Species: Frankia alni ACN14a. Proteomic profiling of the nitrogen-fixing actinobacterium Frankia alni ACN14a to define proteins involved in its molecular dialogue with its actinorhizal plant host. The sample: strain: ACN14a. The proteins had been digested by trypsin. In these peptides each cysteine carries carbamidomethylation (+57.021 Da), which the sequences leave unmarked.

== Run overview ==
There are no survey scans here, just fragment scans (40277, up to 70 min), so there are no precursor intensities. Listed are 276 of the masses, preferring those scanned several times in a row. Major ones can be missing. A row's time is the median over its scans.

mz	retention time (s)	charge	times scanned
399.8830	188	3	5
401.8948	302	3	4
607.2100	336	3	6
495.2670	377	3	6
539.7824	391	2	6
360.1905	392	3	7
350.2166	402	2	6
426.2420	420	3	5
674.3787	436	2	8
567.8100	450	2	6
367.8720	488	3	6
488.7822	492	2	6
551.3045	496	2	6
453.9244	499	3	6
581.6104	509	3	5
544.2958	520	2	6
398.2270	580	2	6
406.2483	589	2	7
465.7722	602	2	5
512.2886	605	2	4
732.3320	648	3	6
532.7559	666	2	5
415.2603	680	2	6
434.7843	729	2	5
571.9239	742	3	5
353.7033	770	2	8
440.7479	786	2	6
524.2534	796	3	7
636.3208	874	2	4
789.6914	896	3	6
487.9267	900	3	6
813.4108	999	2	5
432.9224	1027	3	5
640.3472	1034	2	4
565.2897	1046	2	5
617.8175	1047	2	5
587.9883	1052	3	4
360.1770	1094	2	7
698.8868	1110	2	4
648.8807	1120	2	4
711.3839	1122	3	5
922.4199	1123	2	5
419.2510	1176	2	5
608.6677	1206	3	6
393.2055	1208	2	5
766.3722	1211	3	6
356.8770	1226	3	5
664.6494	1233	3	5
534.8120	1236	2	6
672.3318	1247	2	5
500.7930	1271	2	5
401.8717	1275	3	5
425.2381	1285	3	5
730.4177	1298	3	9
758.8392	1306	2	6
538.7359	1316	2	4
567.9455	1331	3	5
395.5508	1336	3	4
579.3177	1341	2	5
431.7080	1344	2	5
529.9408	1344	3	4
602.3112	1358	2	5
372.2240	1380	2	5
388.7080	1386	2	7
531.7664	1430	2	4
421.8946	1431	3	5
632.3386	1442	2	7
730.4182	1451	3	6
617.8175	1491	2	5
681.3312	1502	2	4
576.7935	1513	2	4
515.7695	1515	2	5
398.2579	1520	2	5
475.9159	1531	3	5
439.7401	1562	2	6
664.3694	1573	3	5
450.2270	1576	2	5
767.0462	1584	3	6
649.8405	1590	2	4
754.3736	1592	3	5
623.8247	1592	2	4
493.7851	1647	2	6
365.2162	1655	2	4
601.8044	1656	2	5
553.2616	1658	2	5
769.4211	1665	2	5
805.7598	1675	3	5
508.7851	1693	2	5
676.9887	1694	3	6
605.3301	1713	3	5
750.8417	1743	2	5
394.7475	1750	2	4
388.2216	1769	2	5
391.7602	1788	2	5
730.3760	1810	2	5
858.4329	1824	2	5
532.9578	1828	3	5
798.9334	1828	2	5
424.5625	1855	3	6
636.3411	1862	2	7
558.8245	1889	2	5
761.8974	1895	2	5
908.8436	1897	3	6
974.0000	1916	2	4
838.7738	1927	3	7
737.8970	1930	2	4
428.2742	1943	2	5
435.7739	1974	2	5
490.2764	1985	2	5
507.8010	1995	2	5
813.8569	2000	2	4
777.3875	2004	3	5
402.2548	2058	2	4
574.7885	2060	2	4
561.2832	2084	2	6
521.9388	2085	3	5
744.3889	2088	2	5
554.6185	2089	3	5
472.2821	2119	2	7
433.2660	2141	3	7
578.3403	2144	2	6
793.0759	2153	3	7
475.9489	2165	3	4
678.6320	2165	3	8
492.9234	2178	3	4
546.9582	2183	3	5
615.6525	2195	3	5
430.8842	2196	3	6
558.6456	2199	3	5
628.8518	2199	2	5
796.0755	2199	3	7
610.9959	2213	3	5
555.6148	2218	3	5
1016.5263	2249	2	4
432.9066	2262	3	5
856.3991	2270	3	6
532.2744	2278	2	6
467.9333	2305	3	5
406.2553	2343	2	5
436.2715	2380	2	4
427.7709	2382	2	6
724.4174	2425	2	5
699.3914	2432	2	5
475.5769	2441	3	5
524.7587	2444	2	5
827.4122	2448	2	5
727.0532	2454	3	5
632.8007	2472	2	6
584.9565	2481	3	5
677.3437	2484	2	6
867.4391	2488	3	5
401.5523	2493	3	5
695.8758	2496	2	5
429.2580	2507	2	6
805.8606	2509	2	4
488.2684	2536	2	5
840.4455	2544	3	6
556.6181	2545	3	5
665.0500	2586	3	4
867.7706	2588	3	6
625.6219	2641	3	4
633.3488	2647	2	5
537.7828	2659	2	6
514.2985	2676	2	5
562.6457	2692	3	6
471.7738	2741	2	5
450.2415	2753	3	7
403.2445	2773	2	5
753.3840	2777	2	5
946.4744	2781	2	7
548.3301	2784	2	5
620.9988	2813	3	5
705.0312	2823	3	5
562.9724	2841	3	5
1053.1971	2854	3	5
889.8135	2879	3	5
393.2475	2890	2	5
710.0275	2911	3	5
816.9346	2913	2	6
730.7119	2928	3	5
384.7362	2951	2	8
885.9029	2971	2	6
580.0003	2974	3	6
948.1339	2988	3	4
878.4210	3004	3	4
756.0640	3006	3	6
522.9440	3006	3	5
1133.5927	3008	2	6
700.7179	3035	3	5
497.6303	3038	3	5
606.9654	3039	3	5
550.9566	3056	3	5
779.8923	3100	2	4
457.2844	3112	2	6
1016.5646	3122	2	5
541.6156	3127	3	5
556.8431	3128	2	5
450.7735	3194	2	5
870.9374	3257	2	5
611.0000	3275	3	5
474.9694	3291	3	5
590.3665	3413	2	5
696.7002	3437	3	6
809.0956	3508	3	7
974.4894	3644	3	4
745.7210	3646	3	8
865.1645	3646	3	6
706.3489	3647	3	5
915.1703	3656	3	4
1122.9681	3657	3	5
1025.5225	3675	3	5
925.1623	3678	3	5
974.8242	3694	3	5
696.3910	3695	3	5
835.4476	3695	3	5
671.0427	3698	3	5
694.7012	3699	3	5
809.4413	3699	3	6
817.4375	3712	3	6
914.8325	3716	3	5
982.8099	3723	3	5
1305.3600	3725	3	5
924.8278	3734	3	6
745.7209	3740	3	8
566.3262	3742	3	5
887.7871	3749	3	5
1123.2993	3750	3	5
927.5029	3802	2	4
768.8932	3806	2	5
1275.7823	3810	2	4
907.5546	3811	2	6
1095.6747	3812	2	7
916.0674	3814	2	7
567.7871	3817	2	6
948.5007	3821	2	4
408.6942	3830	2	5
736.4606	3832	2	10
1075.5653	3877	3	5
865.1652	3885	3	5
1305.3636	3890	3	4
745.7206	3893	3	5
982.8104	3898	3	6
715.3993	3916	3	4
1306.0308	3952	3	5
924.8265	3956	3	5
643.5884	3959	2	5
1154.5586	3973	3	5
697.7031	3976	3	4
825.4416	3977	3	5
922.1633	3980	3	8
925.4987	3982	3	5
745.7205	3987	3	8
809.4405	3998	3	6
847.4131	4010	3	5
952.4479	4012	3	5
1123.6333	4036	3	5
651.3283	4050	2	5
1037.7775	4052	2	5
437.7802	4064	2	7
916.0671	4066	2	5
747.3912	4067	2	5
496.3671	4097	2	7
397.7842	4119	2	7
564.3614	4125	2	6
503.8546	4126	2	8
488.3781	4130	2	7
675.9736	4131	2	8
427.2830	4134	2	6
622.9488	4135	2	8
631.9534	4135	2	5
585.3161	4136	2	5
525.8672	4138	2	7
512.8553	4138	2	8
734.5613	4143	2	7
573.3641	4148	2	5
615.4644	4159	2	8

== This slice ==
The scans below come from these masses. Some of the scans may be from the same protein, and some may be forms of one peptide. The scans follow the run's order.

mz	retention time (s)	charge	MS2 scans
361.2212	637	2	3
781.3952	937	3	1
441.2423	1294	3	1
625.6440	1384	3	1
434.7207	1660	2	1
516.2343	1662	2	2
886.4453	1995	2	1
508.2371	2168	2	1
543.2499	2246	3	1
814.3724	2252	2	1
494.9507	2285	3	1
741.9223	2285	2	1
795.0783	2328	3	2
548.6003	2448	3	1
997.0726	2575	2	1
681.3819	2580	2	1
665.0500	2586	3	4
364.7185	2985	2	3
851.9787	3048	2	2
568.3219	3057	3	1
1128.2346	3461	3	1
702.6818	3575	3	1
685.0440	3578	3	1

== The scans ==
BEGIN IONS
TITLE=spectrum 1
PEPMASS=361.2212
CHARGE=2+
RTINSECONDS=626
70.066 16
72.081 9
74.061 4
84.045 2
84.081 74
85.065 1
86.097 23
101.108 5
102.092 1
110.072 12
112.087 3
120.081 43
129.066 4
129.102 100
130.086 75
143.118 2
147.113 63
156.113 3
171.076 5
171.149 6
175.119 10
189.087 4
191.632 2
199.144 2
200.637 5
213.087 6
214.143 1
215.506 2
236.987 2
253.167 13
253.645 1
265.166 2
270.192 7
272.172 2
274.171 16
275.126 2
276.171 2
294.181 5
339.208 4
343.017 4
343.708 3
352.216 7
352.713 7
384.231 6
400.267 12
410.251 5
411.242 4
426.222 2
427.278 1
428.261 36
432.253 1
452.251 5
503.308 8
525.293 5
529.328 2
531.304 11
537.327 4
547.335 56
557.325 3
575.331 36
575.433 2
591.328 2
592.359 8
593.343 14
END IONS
Interpreted peaks: nothing assigned
Likeliest peptide: no confident match

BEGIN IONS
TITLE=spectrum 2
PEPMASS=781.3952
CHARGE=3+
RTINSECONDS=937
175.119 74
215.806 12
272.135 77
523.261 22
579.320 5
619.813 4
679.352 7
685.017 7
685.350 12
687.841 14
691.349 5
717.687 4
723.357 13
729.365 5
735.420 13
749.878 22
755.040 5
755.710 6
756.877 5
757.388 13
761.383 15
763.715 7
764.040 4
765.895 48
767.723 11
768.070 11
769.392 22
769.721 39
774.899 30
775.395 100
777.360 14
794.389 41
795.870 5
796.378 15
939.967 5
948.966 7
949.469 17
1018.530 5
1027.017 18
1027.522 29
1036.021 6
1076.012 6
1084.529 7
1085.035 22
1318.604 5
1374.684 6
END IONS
Interpreted peaks: nothing assigned
Likeliest peptide: no confident match

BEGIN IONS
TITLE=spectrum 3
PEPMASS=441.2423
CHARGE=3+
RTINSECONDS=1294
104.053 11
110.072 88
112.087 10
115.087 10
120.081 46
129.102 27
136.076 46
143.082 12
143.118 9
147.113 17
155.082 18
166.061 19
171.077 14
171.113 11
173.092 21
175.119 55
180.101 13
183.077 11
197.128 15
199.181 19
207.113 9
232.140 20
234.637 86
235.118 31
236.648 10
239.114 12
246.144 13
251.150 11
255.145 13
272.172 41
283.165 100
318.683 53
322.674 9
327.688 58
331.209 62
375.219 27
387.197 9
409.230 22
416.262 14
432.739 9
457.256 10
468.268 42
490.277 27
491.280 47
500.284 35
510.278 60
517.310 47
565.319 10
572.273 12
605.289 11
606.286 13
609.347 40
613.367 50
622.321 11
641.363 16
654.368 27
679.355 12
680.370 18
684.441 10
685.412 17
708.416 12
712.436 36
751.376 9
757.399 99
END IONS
Interpreted peaks: 175.12: y1, 232.14: y2, 331.21: y3, 468.27: y4, 234.64: y4²⁺, 565.32: y5, 283.17: y5²⁺, 757.40: b7, 110.07: imm(H), 112.09: imm(R-NH3), 120.08: imm(F)
Likeliest peptide: AFRPVADPHVGR
Confidence: 99%
Runners-up: nothing close
Likely also present: TREILVVTHPR (3+, m/z 440.93): 272.17: y2, 387.20: b3, 409.23: y3, 500.28: b4, 510.28: y4, 609.35: y5, 613.37: b5, 708.42: y6, 712.44: b6

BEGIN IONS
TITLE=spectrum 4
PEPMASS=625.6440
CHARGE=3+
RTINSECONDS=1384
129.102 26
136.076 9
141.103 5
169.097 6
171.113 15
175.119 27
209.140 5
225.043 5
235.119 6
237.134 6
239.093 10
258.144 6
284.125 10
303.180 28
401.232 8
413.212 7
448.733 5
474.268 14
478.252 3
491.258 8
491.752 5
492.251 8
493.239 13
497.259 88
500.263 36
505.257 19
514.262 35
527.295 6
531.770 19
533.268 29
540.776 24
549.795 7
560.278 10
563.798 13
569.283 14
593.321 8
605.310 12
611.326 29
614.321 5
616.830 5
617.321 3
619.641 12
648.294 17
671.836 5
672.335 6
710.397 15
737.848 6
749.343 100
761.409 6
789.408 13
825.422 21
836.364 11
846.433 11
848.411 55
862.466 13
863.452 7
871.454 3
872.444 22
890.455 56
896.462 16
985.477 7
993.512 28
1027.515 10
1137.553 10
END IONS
Interpreted peaks: 175.12: y1, 303.18: y2, 533.27: y4, 648.29: y5, 749.34: y6, 848.41: y7, 985.48: y8, 493.24: y8²⁺, 737.85: y13²⁺, 401.23: b3, 789.41: b7, 890.46: b8, 1027.52: b9, 514.26: b9²⁺, 563.80: b10²⁺, 614.32: b11²⁺, 671.84: b12²⁺, 872.44: b8-H2O, 505.26: b9-H2O²⁺, 605.31: b11-H2O²⁺, 761.41: a7, 862.47: a8, 619.64: p-H2O³⁺, 209.14: internal HV-CO, 237.13: internal HV, 136.08: imm(Y), 672.34: b12²⁺ isotope
Likeliest peptide: LMRPGAYTHVTDTEQR
Confidence: 99%
Runners-up: nothing close
Likely also present: IGSPADVHAVER (2+, m/z 625.83): 171.11: b2, 258.14: b3, 474.27: y4, 611.33: y5, 710.40: y6, 825.42: y7, 896.46: y8, 993.51: y9

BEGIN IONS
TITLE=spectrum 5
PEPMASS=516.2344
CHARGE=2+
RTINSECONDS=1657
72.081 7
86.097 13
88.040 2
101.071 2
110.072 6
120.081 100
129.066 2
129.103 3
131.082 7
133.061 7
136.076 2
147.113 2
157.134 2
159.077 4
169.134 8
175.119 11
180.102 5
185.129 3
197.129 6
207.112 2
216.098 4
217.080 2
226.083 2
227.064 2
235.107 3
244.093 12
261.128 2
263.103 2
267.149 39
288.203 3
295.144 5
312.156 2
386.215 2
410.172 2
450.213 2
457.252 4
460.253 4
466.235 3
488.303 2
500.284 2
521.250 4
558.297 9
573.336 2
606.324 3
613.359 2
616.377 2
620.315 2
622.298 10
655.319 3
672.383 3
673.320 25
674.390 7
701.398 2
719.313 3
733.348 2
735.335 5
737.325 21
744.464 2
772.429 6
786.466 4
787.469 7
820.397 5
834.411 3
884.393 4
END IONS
Interpreted peaks: 175.12: y1, 450.21: y3, 521.25: y4, 261.13: y4²⁺, 622.30: y5, 737.33: y6, 884.39: y7, 295.14: b2, 410.17: b3, 386.22: y3-CH4SO, 457.25: y4-CH4SO, 558.30: y5-CH4SO, 719.31: y6-H2O, 820.40: y7-CH4SO, 267.15: a2, 217.08: internal DT, 235.11: internal FD-CO, 263.10: internal FD, 88.04: imm(D), 101.07: imm(Q), 120.08: imm(F)
Likeliest peptide: FFDTAM[+15.9949]QR
Confidence: 99%
Runners-up: nothing close

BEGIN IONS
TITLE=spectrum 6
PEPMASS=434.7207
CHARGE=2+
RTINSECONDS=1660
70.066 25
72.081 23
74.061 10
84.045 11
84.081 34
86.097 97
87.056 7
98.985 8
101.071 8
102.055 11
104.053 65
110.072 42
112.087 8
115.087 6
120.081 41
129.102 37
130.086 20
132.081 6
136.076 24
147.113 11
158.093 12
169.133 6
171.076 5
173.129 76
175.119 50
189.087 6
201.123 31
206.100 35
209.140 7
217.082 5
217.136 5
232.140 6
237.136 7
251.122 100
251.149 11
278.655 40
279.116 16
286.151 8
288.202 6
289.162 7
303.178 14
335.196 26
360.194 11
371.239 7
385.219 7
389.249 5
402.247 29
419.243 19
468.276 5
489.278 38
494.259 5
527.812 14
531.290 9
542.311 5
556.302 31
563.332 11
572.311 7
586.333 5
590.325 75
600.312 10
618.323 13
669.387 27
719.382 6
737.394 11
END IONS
Interpreted peaks: 175.12: y1, 232.14: y2, 303.18: y3, 402.25: y4, 489.28: y5, 590.33: y6, 737.39: y7, 279.12: b2, 158.09: y1-NH3, 286.15: y3-NH3, 385.22: y4-NH3, 572.31: y6-H2O, 719.38: y7-H2O, 360.19: y7-H2O²⁺, 251.12: a2, 72.08: imm(V), 74.06: imm(T), 104.05: imm(M), 112.09: imm(R-NH3), 120.08: imm(F)
Likeliest peptide: MFTSVAGR
Confidence: 99%
Runners-up: nothing close

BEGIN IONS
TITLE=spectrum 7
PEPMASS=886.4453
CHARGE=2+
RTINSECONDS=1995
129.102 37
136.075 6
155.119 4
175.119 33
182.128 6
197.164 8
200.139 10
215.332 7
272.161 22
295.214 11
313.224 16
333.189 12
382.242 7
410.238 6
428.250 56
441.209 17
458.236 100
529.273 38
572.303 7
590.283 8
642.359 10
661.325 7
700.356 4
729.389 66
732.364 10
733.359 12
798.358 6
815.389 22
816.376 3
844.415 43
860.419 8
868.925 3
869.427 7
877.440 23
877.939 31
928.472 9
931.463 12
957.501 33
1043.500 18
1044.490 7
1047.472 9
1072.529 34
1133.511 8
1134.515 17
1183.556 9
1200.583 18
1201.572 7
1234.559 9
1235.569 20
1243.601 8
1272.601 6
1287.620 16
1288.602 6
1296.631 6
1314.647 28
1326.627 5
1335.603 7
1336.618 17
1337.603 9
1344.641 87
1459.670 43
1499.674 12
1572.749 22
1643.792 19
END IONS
Interpreted peaks: 175.12: y1, 458.24: y4, 529.27: y5, 642.36: y6, 729.39: y7, 844.42: y8, 957.50: y9, 1072.53: y10, 1200.58: y11, 1287.62: y12, 1344.64: y13, 1459.67: y14, 1572.75: y15, 1643.79: y16, 200.14: b2, 313.22: b3, 428.25: b4, 572.30: b6, 700.36: b7, 815.39: b8, 928.47: b9, 1043.50: b10, 1314.65: b13, 441.21: y4-NH3, 1183.56: y11-NH3, 1326.63: y13-H2O, 182.13: b2-H2O, 295.21: b3-H2O, 410.24: b4-H2O, 798.36: b8-NH3, 1296.63: b13-H2O, 877.44: p-H2O²⁺, 877.94: p-NH3²⁺
Likeliest peptide: KALDGSQDIDSLAPGER
Confidence: 99%
Runners-up: nothing close
Likely also present: SAIYTTSDAQAAAADASR (2+, m/z 885.42): 272.16: b3, 333.19: y3, 661.33: y7, 732.36: y8, 860.42: y9, 931.46: y10, 1133.51: y12, 1234.56: y13

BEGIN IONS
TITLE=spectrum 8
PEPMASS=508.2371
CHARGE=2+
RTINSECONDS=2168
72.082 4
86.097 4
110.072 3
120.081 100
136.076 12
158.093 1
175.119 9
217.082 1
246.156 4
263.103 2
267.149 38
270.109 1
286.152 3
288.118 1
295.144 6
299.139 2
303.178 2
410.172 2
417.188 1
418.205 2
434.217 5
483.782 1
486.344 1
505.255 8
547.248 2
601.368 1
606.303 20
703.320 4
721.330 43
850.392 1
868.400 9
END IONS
Compared with scan 5, this peptide measures about 15.99 Da lighter. The peaks in common include that scan's b2, b3 and y1. Shifted by that mass: scan 5's y3 to 434.22, y4 to 505.26, y5 to 606.30, y6 to 721.33, y7 to 868.40.
Interpreted peaks: 175.12: y1, 303.18: y2, 434.22: y3, 505.26: y4, 606.30: y5, 721.33: y6, 868.40: y7, 295.14: b2, 410.17: b3, 158.09: y1-NH3, 286.15: y2-NH3, 417.19: y3-NH3, 703.32: y6-H2O, 850.39: y7-H2O, 267.15: a2, 217.08: internal DT, 263.10: internal FD, 270.11: internal DTA-H2O, 288.12: internal DTA, 120.08: imm(F)
Likeliest peptide: FFDTAMQR
Confidence: 99%
Runners-up: nothing close

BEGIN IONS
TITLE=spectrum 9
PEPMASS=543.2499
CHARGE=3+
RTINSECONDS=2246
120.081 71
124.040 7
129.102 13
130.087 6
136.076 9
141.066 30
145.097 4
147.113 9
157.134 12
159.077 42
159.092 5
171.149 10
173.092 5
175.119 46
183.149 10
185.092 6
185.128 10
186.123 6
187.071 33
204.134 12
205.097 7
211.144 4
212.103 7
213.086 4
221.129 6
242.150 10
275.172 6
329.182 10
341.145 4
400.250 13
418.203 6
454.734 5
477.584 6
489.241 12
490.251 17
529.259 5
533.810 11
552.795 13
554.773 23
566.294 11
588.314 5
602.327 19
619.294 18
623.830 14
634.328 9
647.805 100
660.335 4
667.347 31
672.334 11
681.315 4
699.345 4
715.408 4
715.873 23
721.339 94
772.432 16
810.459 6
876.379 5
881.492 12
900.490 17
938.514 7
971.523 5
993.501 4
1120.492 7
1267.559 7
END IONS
Interpreted peaks: 175.12: y1, 566.29: y4, 681.32: y5, 454.73: y7²⁺, 490.25: y8²⁺, 554.77: y9²⁺, 619.29: y10²⁺, 647.81: y11²⁺, 721.34: y12²⁺, 187.07: b2, 159.08: a2, 205.10: internal FG, 120.08: imm(F), 136.08: imm(Y)
Likeliest peptide: GEFGEEAARDLYDR
Confidence: 99%
Runners-up: nothing close
Likely also present: LAGAGLLAGGER (2+, m/z 542.81): 185.13: b2, 242.15: b3, 418.20: y4, 489.24: y5, 602.33: y6, 715.41: y7, 772.43: y8, 900.49: y10, 971.52: y11

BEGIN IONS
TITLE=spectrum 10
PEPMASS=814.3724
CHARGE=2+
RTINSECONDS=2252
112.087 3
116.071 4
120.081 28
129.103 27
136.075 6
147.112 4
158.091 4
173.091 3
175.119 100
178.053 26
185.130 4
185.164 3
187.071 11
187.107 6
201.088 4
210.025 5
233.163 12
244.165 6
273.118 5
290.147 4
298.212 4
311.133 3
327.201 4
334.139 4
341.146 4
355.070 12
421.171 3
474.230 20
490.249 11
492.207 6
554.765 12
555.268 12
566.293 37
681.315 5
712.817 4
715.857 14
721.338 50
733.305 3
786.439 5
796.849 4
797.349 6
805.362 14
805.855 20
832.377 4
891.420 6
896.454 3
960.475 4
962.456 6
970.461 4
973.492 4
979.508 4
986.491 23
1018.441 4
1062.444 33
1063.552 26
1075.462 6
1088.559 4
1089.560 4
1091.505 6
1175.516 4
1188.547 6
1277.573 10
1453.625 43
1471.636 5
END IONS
The same neutral mass as scan 9, in a different charge state and at about the same time. Shared peaks include that scan's b2, y1, y4, y5, y8²⁺, y9²⁺ and y12²⁺.
Interpreted peaks: 175.12: y1, 290.15: y2, 566.29: y4, 681.32: y5, 979.51: y8, 490.25: y8²⁺, 554.77: y9²⁺, 721.34: y12²⁺, 187.07: b2, 334.14: b3, 1062.44: b10, 1175.52: b11, 1453.63: b13, 158.09: y1-NH3, 273.12: y2-NH3, 891.42: y7-NH3, 962.46: y8-NH3, 1091.51: y9-NH3, 1277.57: y11-NH3, 712.82: y12-NH3²⁺, 805.36: p-H2O²⁺, 805.86: p-NH3²⁺, 173.09: internal EA-CO, 201.09: internal EA, 112.09: imm(R-NH3), 120.08: imm(F), 136.08: imm(Y), 555.27: y9²⁺ isotope
Likeliest peptide: GEFGEEAARDLYDR
Confidence: 99%
Runners-up: nothing close

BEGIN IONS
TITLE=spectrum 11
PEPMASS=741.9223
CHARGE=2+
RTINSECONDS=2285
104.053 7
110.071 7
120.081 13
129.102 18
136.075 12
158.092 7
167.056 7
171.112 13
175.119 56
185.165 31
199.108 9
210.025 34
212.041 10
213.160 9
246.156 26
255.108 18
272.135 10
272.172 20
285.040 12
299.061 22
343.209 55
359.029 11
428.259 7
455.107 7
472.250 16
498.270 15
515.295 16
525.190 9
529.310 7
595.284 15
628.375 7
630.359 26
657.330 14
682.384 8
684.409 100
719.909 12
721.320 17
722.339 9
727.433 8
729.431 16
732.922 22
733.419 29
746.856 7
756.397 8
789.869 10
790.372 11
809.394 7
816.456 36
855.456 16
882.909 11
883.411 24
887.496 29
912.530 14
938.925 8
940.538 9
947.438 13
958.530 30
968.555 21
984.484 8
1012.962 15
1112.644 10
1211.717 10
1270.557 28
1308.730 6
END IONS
Interpreted peaks: 175.12: y1, 515.30: y5, 628.38: y6, 727.43: y7, 912.53: y9, 1112.64: y11, 1211.72: y12, 684.41: y13²⁺, 272.14: b2, 472.25: b4, 756.40: b7, 855.46: b8, 968.56: b9, 1308.73: b13, 158.09: y1-NH3, 498.27: y5-NH3, 255.11: b2-NH3, 343.21: a3, 732.92: p-H2O²⁺, 733.42: p-NH3²⁺, 171.11: internal AV, 185.17: internal VL-CO, 213.16: internal VL
Likeliest peptide: DRVTVNAVLPGSVR
Confidence: 99%
Runners-up: nothing close

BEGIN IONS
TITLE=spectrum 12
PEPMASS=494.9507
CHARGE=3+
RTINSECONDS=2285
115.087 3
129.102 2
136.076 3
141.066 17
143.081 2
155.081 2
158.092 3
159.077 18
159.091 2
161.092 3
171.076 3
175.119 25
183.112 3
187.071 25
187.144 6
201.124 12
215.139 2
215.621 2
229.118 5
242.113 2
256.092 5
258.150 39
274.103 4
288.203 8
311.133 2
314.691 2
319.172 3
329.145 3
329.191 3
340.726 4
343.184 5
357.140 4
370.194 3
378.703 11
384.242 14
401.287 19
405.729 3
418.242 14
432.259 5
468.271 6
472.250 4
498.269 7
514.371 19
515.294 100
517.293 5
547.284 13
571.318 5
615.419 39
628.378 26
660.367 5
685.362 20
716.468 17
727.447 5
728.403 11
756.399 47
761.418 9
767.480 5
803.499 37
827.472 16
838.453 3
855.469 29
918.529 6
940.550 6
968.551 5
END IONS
The same neutral mass as scan 11, at another charge and at about the same time. Recurring here: scan 11's b4, b7, b8, b9, y1, y5, y6 and y7.
Interpreted peaks: 175.12: y1, 418.24: y4, 515.29: y5, 258.15: y5²⁺, 628.38: y6, 314.69: y6²⁺, 727.45: y7, 472.25: b4, 571.32: b5, 685.36: b6, 343.18: b6²⁺, 756.40: b7, 378.70: b7²⁺, 855.47: b8, 968.55: b9, 158.09: y1-NH3, 498.27: y5-NH3, 370.19: b7-NH3²⁺, 728.40: a7, 827.47: a8, 940.55: a9, 155.08: internal PG, 183.11: internal VT-H2O, 201.12: internal VT, 242.11: internal PGS
Likeliest peptide: DRVTVNAVLPGSVR
Confidence: 99%
Runners-up: nothing close
Likely also present: ADSTTLLIR (2+, m/z 495.29): 187.07: b2, 274.10: b3, 288.20: y2, 401.29: y3, 514.37: y4, 615.42: y5, 716.47: y6, 803.50: y7, 918.53: y8

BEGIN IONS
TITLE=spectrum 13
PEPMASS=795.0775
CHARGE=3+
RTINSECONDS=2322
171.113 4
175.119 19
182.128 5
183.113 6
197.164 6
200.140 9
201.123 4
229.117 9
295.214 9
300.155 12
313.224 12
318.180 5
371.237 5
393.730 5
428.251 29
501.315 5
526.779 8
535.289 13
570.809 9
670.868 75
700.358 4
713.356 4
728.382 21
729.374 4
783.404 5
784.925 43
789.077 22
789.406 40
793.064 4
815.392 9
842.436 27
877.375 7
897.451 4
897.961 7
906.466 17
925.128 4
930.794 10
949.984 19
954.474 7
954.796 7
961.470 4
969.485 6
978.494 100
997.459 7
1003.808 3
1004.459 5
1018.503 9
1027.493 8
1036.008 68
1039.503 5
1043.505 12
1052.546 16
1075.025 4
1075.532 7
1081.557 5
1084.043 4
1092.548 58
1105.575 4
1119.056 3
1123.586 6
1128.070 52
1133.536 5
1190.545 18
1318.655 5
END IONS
Relative to scan 7, the neutral mass is about 611.33 Da heavier. The peaks in common include scan 7's b2, b3, b4, b7, b8, b10 and y1.
Interpreted peaks: 175.12: y1, 501.32: y5, 393.73: y7²⁺, 535.29: y10²⁺, 570.81: y11²⁺, 670.87: y13²⁺, 728.38: y14²⁺, 784.93: y15²⁺, 842.44: y16²⁺, 906.47: y17²⁺, 949.98: y18²⁺, 978.49: y19²⁺, 1036.01: y20²⁺, 1092.55: y21²⁺, 1128.07: y22²⁺, 200.14: b2, 313.22: b3, 428.25: b4, 700.36: b7, 815.39: b8, 1043.51: b10, 1052.55: y10-NH3, 526.78: y10-NH3²⁺, 1123.59: y11-NH3, 897.96: y17-NH3²⁺, 969.49: y19-H2O²⁺, 1027.49: y20-NH3²⁺, 1084.04: y21-NH3²⁺, 1119.06: y22-H2O²⁺, 182.13: b2-H2O, 183.11: b2-NH3, 295.21: b3-H2O, 789.08: p-H2O³⁺, 789.41: p-NH3³⁺, 201.12: internal SL, 229.12: internal LD, 300.16: internal ALD
Likeliest peptide: KALDGSQDIDSLAPGERELAAAR
Confidence: 99%
Runners-up: nothing close

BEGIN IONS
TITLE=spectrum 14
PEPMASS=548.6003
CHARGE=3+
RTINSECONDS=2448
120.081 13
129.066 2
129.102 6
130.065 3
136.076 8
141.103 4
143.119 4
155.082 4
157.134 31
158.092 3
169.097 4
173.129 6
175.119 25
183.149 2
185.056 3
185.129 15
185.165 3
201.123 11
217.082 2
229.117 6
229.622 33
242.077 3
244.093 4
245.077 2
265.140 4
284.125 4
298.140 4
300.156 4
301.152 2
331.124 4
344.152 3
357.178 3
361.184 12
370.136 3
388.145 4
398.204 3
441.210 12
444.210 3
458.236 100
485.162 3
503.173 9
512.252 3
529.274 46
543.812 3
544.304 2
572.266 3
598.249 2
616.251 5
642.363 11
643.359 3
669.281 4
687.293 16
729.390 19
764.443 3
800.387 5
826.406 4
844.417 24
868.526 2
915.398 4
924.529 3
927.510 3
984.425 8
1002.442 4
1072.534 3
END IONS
Compared with scan 7, this peptide measures about 128.10 Da lighter. The peaks in common include scan 7's y1, y4, y5, y6, y7, y8 and y10. Moved by the same mass: scan 7's b3 to 185.13 (b2 here), b4 to 300.16 (b3 here), b6 to 444.21 (b5 here), b7 to 572.27 (b6 here), b8 to 687.29 (b7 here).
Interpreted peaks: 175.12: y1, 361.18: y3, 458.24: y4, 229.62: y4²⁺, 529.27: y5, 265.14: y5²⁺, 642.36: y6, 729.39: y7, 844.42: y8, 1072.53: y10, 185.13: b2, 300.16: b3, 357.18: b4, 444.21: b5, 572.27: b6, 687.29: b7, 800.39: b8, 915.40: b9, 1002.44: b10, 158.09: y1-NH3, 441.21: y4-NH3, 512.25: y5-NH3, 826.41: y8-H2O, 669.28: b7-H2O, 984.43: b10-H2O, 157.13: a2, 141.10: internal AP-CO, 155.08: internal PG, 169.10: internal AP, 173.13: internal SL-CO, 201.12: internal SL, 229.12: internal LD, 244.09: internal QD, 284.13: internal PGE, 331.12: internal SQD, 388.15: internal DGSQ
Likeliest peptide: ALDGSQDIDSLAPGER
Confidence: 99%
Runners-up: nothing close

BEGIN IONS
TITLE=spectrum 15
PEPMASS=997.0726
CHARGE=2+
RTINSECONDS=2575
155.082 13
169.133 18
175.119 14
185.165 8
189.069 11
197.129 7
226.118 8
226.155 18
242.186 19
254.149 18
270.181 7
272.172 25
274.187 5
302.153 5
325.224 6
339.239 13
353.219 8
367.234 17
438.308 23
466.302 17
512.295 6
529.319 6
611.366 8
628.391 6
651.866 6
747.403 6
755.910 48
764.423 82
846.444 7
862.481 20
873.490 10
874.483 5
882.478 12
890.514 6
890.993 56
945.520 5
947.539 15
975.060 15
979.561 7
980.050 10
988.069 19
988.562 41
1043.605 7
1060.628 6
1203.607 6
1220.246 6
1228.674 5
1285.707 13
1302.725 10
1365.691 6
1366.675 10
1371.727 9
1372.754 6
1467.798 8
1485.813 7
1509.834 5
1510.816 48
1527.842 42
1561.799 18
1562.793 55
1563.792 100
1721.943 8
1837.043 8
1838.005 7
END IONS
Interpreted peaks: 175.12: y1, 272.17: y2, 529.32: y4, 628.39: y5, 890.51: y7, 1060.63: y9, 1302.73: y12, 651.87: y12²⁺, 1527.84: y14, 764.42: y14²⁺, 862.48: y16²⁺, 890.99: y17²⁺, 947.54: y18²⁺, 270.18: b3, 367.23: b4, 466.30: b5, 512.30: y4-NH3, 611.37: y5-NH3, 873.49: y7-NH3, 1043.61: y9-NH3, 1228.67: y11-NH3, 1285.71: y12-NH3, 1509.83: y14-H2O, 1510.82: y14-NH3, 755.91: y14-NH3²⁺, 882.48: y17-NH3²⁺, 185.17: a2, 242.19: a3, 339.24: a4, 438.31: a5, 988.07: p-H2O²⁺, 988.56: p-NH3²⁺, 155.08: internal GP, 169.13: internal PV-CO, 197.13: internal PV, 226.12: internal PQ, 254.15: internal GPV
Likeliest peptide: VLGPVPQGGQGLYVVTRPR
Confidence: 99%
Runners-up: nothing close

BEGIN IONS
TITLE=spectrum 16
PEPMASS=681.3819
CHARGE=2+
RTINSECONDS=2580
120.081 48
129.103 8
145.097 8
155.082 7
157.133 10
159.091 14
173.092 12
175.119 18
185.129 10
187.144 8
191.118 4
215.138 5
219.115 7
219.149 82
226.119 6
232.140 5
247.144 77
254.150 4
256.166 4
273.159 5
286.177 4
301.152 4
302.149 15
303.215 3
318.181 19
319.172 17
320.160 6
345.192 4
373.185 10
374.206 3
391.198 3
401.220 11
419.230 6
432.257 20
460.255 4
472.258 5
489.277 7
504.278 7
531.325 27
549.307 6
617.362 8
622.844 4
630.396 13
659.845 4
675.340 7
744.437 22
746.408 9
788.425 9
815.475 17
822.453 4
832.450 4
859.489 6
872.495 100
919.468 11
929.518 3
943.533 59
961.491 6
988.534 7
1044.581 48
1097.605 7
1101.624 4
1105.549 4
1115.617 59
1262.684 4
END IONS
Interpreted peaks: 175.12: y1, 232.14: y2, 319.17: y3, 432.26: y4, 531.33: y5, 630.40: y6, 744.44: y7, 815.48: y8, 872.50: y9, 943.53: y10, 1044.58: y11, 1115.62: y12, 1262.68: y13, 247.14: b2, 318.18: b3, 419.23: b4, 302.15: y3-NH3, 1097.61: y12-H2O, 549.31: y12-H2O²⁺, 622.84: y13-H2O²⁺, 401.22: b4-H2O, 472.26: b5-H2O, 219.15: a2, 145.10: internal AT-CO, 155.08: internal AT-H2O, 173.09: internal AT, 191.12: internal FA-CO, 219.12: internal FA, 301.15: internal ATAG, 320.16: internal FAT, 391.20: internal FATA, 120.08: imm(F)
Likeliest peptide: VFATAGANVVLSGR
Confidence: 99%
Runners-up: nothing close
Likely also present: LATLNDKGKLEIELTVER (3+, m/z 681.39): 185.13: b2, 286.18: b3, 504.28: y4, 617.36: y5, 746.41: y6, 859.49: y7, 988.53: y8

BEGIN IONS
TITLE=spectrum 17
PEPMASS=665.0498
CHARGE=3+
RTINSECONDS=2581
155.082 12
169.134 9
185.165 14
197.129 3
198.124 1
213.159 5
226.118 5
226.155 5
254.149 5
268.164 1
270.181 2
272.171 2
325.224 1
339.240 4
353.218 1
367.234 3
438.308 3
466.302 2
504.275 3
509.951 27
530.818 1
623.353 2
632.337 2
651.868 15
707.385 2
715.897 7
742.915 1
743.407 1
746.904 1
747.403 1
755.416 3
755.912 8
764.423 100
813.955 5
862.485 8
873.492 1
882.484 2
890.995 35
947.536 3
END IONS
Same neutral mass as scan 15, in a different charge state and at about the same time. Recurring here: scan 15's b4, b5, y2, y12²⁺, y14²⁺, y16²⁺, y17²⁺ and y18²⁺.
Interpreted peaks: 272.17: y2, 530.82: y9²⁺, 623.35: y11²⁺, 651.87: y12²⁺, 715.90: y13²⁺, 764.42: y14²⁺, 813.96: y15²⁺, 862.49: y16²⁺, 891.00: y17²⁺, 947.54: y18²⁺, 213.16: b2, 270.18: b3, 367.23: b4, 466.30: b5, 873.49: y7-NH3, 707.39: y13-NH3²⁺, 755.42: y14-H2O²⁺, 755.91: y14-NH3²⁺, 882.48: y17-NH3²⁺, 185.17: a2, 339.24: a4, 438.31: a5, 155.08: internal GP, 169.13: internal PV-CO, 197.13: internal PV, 198.12: internal PQ-CO, 226.12: internal PQ, 254.15: internal GPV, 268.16: internal LGP
Likeliest peptide: VLGPVPQGGQGLYVVTRPR
Confidence: 99%
Runners-up: nothing close

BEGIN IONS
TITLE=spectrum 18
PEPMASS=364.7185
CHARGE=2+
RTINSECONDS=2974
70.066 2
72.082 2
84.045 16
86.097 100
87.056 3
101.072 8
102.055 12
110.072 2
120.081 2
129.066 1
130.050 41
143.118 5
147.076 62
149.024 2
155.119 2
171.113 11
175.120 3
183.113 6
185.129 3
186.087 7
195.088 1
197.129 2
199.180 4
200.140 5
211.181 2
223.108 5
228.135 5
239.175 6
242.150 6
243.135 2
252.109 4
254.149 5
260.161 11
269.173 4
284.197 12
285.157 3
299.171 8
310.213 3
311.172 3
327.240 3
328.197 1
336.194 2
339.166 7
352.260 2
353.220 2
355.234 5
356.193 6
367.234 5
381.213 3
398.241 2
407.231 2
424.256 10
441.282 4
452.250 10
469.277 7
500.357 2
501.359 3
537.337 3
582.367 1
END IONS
Interpreted peaks: 147.08: y1, 260.16: y2, 171.11: b2, 284.20: b3, 355.23: b4, 469.28: b5, 582.37: b6, 129.07: y1-H2O, 130.05: y1-NH3, 242.15: y2-H2O, 243.14: y2-NH3, 356.19: y3-H2O, 452.25: b5-NH3, 143.12: a2, 327.24: a4, 441.28: a5, 185.13: internal LA, 186.09: internal AN, 200.14: internal NL-CO, 228.14: internal NL, 299.17: internal LAN, 84.05: imm(Q-NH3), 86.10: imm(L/I), 87.06: imm(N), 101.07: imm(Q)
Likeliest peptide: LGLANLQ
Confidence: 95%
Runners-up: nothing close

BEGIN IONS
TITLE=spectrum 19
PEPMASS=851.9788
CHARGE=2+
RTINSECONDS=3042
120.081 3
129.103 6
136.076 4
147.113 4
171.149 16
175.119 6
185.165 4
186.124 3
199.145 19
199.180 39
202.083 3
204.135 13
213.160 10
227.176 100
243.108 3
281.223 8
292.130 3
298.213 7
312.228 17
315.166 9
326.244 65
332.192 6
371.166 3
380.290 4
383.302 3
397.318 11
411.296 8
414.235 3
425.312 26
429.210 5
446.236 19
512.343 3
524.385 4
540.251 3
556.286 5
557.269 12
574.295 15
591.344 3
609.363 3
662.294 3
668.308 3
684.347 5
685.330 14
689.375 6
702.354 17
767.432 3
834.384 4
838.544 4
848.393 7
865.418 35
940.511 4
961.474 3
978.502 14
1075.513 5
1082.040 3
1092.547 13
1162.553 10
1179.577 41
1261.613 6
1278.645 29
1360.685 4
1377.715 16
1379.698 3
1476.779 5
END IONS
Interpreted peaks: 147.11: y1, 204.14: y2, 332.19: y3, 446.24: y4, 574.30: y5, 702.35: y6, 865.42: y7, 978.50: y8, 1092.55: y9, 1179.58: y10, 1278.65: y11, 1377.72: y12, 1476.78: y13, 227.18: b2, 326.24: b3, 425.31: b4, 524.39: b5, 838.54: b8, 129.10: y1-H2O, 186.12: y2-H2O, 315.17: y3-NH3, 429.21: y4-NH3, 557.27: y5-NH3, 685.33: y6-NH3, 848.39: y7-NH3, 961.47: y8-NH3, 1075.51: y9-NH3, 1162.55: y10-NH3, 1261.61: y11-NH3, 1360.69: y12-NH3, 199.18: a2, 397.32: a4, 171.15: internal VV-CO, 185.17: internal LV-CO, 199.15: internal VV, 202.08: internal SN, 213.16: internal LV, 243.11: internal QN, 292.13: internal YQ, 298.21: internal VVV, 312.23: internal LVV, 371.17: internal QQN, 411.30: internal LVVV, 414.24: internal VSNL, 136.08: imm(Y)
Likeliest peptide: LLVVVSNLYQQNQGK
Confidence: 99%
Runners-up: nothing close

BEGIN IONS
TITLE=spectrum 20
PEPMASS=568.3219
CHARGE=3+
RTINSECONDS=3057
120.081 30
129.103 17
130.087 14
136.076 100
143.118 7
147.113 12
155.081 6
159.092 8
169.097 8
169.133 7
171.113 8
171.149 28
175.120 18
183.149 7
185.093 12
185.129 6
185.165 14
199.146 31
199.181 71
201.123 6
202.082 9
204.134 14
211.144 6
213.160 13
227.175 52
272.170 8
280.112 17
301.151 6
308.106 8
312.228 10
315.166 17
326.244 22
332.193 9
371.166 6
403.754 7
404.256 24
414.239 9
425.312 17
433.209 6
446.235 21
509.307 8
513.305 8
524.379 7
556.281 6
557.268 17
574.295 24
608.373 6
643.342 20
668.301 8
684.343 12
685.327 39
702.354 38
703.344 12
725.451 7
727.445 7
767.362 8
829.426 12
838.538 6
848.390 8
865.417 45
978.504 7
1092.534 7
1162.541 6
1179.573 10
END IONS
Same neutral mass as scan 19, in a different charge state and at about the same time. Shared peaks include scan 19's y3, y4, y5, y6, y7, y8, y9 and y10.
Interpreted peaks: 147.11: y1, 204.13: y2, 332.19: y3, 446.24: y4, 574.30: y5, 702.35: y6, 865.42: y7, 433.21: y7²⁺, 978.50: y8, 1092.53: y9, 1179.57: y10, 227.18: b2, 326.24: b3, 425.31: b4, 524.38: b5, 725.45: b7, 838.54: b8, 129.10: y1-H2O, 130.09: y1-NH3, 315.17: y3-NH3, 557.27: y5-NH3, 685.33: y6-NH3, 848.39: y7-NH3, 1162.54: y10-NH3, 199.18: a2, 171.15: internal VV-CO, 185.17: internal LV-CO, 199.15: internal VV, 202.08: internal SN, 213.16: internal LV, 301.15: internal VSN, 312.23: internal LVV, 371.17: internal QQN, 136.08: imm(Y)
Likeliest peptide: LLVVVSNLYQQNQGK
Confidence: 99%
Runners-up: nothing close

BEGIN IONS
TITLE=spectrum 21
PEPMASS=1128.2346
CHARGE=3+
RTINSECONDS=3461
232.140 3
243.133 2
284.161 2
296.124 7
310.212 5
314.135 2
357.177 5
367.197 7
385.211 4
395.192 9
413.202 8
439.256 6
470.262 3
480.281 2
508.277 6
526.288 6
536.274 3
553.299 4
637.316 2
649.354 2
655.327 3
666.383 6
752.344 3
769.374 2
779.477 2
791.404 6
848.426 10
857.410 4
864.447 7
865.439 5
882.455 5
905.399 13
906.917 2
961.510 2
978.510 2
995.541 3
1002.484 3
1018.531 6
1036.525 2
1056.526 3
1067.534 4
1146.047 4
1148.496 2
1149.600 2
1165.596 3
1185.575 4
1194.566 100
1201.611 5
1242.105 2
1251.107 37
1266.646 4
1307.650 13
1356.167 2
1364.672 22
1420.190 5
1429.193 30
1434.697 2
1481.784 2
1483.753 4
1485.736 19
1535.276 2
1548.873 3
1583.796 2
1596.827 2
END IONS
Interpreted peaks: 905.40: y7, 1002.48: y17²⁺, 1146.05: y20²⁺, 1194.57: y21²⁺, 1251.11: y22²⁺, 1307.65: y23²⁺, 1429.19: y25²⁺, 1485.74: y26²⁺, 1535.28: y27²⁺, 1583.80: y28²⁺, 314.14: b3, 413.20: b4, 526.29: b5, 655.33: b6, 769.37: b7, 882.46: b8, 995.54: b9, 1242.11: y22-H2O²⁺, 1420.19: y25-H2O²⁺, 296.12: b3-H2O, 395.19: b4-H2O, 508.28: b5-H2O, 637.32: b6-H2O, 752.34: b7-NH3, 864.45: b8-H2O, 978.51: b9-NH3, 1356.17: b25-NH3²⁺, 385.21: a4, 243.13: internal IE, 284.16: internal SPV, 310.21: internal PVI, 357.18: internal IEN, 439.26: internal PVIE, 470.26: internal IENL, 553.30: internal PVIEN, 666.38: internal PVIENL
Likeliest peptide: ESPVIENLLPSAELVSSLRAEQDYSYTSER
Confidence: 90%
Runners-up: nothing close

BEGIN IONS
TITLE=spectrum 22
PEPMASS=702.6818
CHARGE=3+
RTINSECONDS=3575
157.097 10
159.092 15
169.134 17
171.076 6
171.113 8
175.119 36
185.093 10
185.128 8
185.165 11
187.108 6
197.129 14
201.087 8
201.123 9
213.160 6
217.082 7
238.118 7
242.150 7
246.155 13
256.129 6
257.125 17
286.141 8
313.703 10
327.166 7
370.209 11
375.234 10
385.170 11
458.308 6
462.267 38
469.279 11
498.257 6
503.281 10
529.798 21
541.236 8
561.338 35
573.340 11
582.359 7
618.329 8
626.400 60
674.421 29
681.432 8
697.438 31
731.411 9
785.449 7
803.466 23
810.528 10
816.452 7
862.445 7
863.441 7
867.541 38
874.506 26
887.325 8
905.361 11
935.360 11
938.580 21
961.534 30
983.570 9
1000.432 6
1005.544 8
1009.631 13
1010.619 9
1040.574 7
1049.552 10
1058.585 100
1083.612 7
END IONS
Interpreted peaks: 175.12: y1, 375.23: y3, 462.27: y4, 561.34: y5, 674.42: y6, 803.47: y7, 874.51: y8, 961.53: y9, 1058.59: y10, 529.80: y10²⁺, 217.08: b2, 935.36: b8, 785.45: y7-H2O, 1040.57: y10-H2O, 286.14: a3, 157.10: internal SP-CO, 169.13: internal PV-CO, 185.09: internal SP, 185.17: internal VI-CO, 187.11: internal VS, 197.13: internal PV, 201.09: internal AE, 201.12: internal SL, 213.16: internal VI, 238.12: internal PSA-H2O, 256.13: internal PSA, 385.17: internal PSAE, 498.26: internal PSAEL
Likeliest peptide: ESPVIENLLPSAELVSSLR + an iron(III) ion in place of three protons (+52.911 Da) (site open)
Confidence: 90%
Runners-up: nothing close

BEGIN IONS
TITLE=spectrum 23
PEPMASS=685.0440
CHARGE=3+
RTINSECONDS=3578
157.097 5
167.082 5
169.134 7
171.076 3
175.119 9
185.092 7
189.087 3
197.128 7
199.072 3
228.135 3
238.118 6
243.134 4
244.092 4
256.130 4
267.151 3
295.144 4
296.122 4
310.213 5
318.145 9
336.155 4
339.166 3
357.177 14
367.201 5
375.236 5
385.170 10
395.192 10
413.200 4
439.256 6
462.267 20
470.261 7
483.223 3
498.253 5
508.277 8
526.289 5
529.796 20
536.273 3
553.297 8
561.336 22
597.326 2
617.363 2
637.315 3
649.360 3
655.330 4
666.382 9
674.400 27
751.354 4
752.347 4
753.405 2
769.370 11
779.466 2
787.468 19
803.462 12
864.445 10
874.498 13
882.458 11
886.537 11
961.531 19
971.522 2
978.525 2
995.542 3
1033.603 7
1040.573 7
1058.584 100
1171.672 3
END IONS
Relative to scan 22, this peptide measures about 52.91 Da lighter. Shared peaks include that scan's y3, y4, y5, y7, y8, y9, y10 and y10²⁺. Shifted by that mass: that scan's b8 to 882.46.
Interpreted peaks: 175.12: y1, 375.24: y3, 462.27: y4, 561.34: y5, 803.46: y7, 874.50: y8, 961.53: y9, 1058.58: y10, 529.80: y10²⁺, 1171.67: y11, 413.20: b4, 526.29: b5, 655.33: b6, 769.37: b7, 882.46: b8, 995.54: b9, 1040.57: y10-H2O, 199.07: b2-H2O, 296.12: b3-H2O, 395.19: b4-H2O, 508.28: b5-H2O, 637.32: b6-H2O, 752.35: b7-NH3, 864.45: b8-H2O, 189.09: a2, 157.10: internal SP-CO, 167.08: internal SP-H2O, 169.13: internal PV-CO, 185.09: internal SP, 197.13: internal PV, 228.14: internal NL, 238.12: internal PSA-H2O, 243.13: internal IE, 244.09: internal EN, 256.13: internal PSA, 310.21: internal PVI, 339.17: internal IEN-H2O, 357.18: internal IEN, 385.17: internal PSAE, 439.26: internal PVIE, 470.26: internal IENL, 498.25: internal PSAEL, 553.30: internal PVIEN, 597.33: internal PSAELV, 666.38: internal PVIENL
Likeliest peptide: ESPVIENLLPSAELVSSLR
Confidence: 99%
Runners-up: nothing close

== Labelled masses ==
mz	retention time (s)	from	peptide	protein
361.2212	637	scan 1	unlabelled	-
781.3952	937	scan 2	unlabelled	-
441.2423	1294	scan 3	AFRPVADPHVGR	Uncharacterized protein (Q0RFZ1)
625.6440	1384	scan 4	LMRPGAYTHVTDTEQR	Uncharacterized protein (Q0RFZ1)
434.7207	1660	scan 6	MFTSVAGR	fabG
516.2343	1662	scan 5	FFDTAM[+15.9949]QR	Halogenase (Q0RGW0)
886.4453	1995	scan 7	KALDGSQDIDSLAPGER	Halogenase (Q0RGW0)
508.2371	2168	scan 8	FFDTAMQR	Halogenase (Q0RGW0)
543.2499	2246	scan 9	GEFGEEAARDLYDR	Halogenase (Q0RGW0)
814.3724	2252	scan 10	GEFGEEAARDLYDR	Halogenase (Q0RGW0)
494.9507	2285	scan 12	DRVTVNAVLPGSVR	fabG
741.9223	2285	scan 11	DRVTVNAVLPGSVR	fabG
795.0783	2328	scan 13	KALDGSQDIDSLAPGERELAAAR	Halogenase (Q0RGW0)
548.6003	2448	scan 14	ALDGSQDIDSLAPGER	Halogenase (Q0RGW0)
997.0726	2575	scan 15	VLGPVPQGGQGLYVVTRPR	Halogenase (Q0RGW0)
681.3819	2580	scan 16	VFATAGANVVLSGR	fabG
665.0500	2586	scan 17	VLGPVPQGGQGLYVVTRPR	Halogenase (Q0RGW0)
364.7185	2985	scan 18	LGLANLQ	Halogenase (Q0RGW0)
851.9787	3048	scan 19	LLVVVSNLYQQNQGK	Halogenase (Q0RGW0)
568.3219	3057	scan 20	LLVVVSNLYQQNQGK	Halogenase (Q0RGW0)
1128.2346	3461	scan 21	ESPVIENLLPSAELVSSLRAEQDYSYTSER	Halogenase (Q0RGW0)
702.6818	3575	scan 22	ESPVIENLLPSAELVSSLR, carrying an iron(III) ion in place of three protons (+52.911 Da) at an undetermined site	Halogenase (Q0RGW0)
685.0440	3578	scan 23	ESPVIENLLPSAELVSSLR	Halogenase (Q0RGW0)

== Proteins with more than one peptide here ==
- Scans 3 and 4: 2 peptides of Uncharacterized protein (FRAAL4957, Q0RFZ1). These scans cover residues 383-394 and 468-483 of its 534 residues.
- Scans 5, 7, 8, 9, 10, 13, 14, 15, 17, 18, 19, 20, 21, 22 and 23: 10 peptides of Halogenase (FRAAL4634, Q0RGW0). These scans cover residues 257-286, 330-343, 352-366, 443-465 and 468-501 of its 501 residues.
- Scans 6, 11, 12 and 16: 3 peptides of 3-ketoacyl-CoA reductase (fabG, Q0REB9). These scans cover residues 14-21, 39-52 and 192-205 of its 273 residues.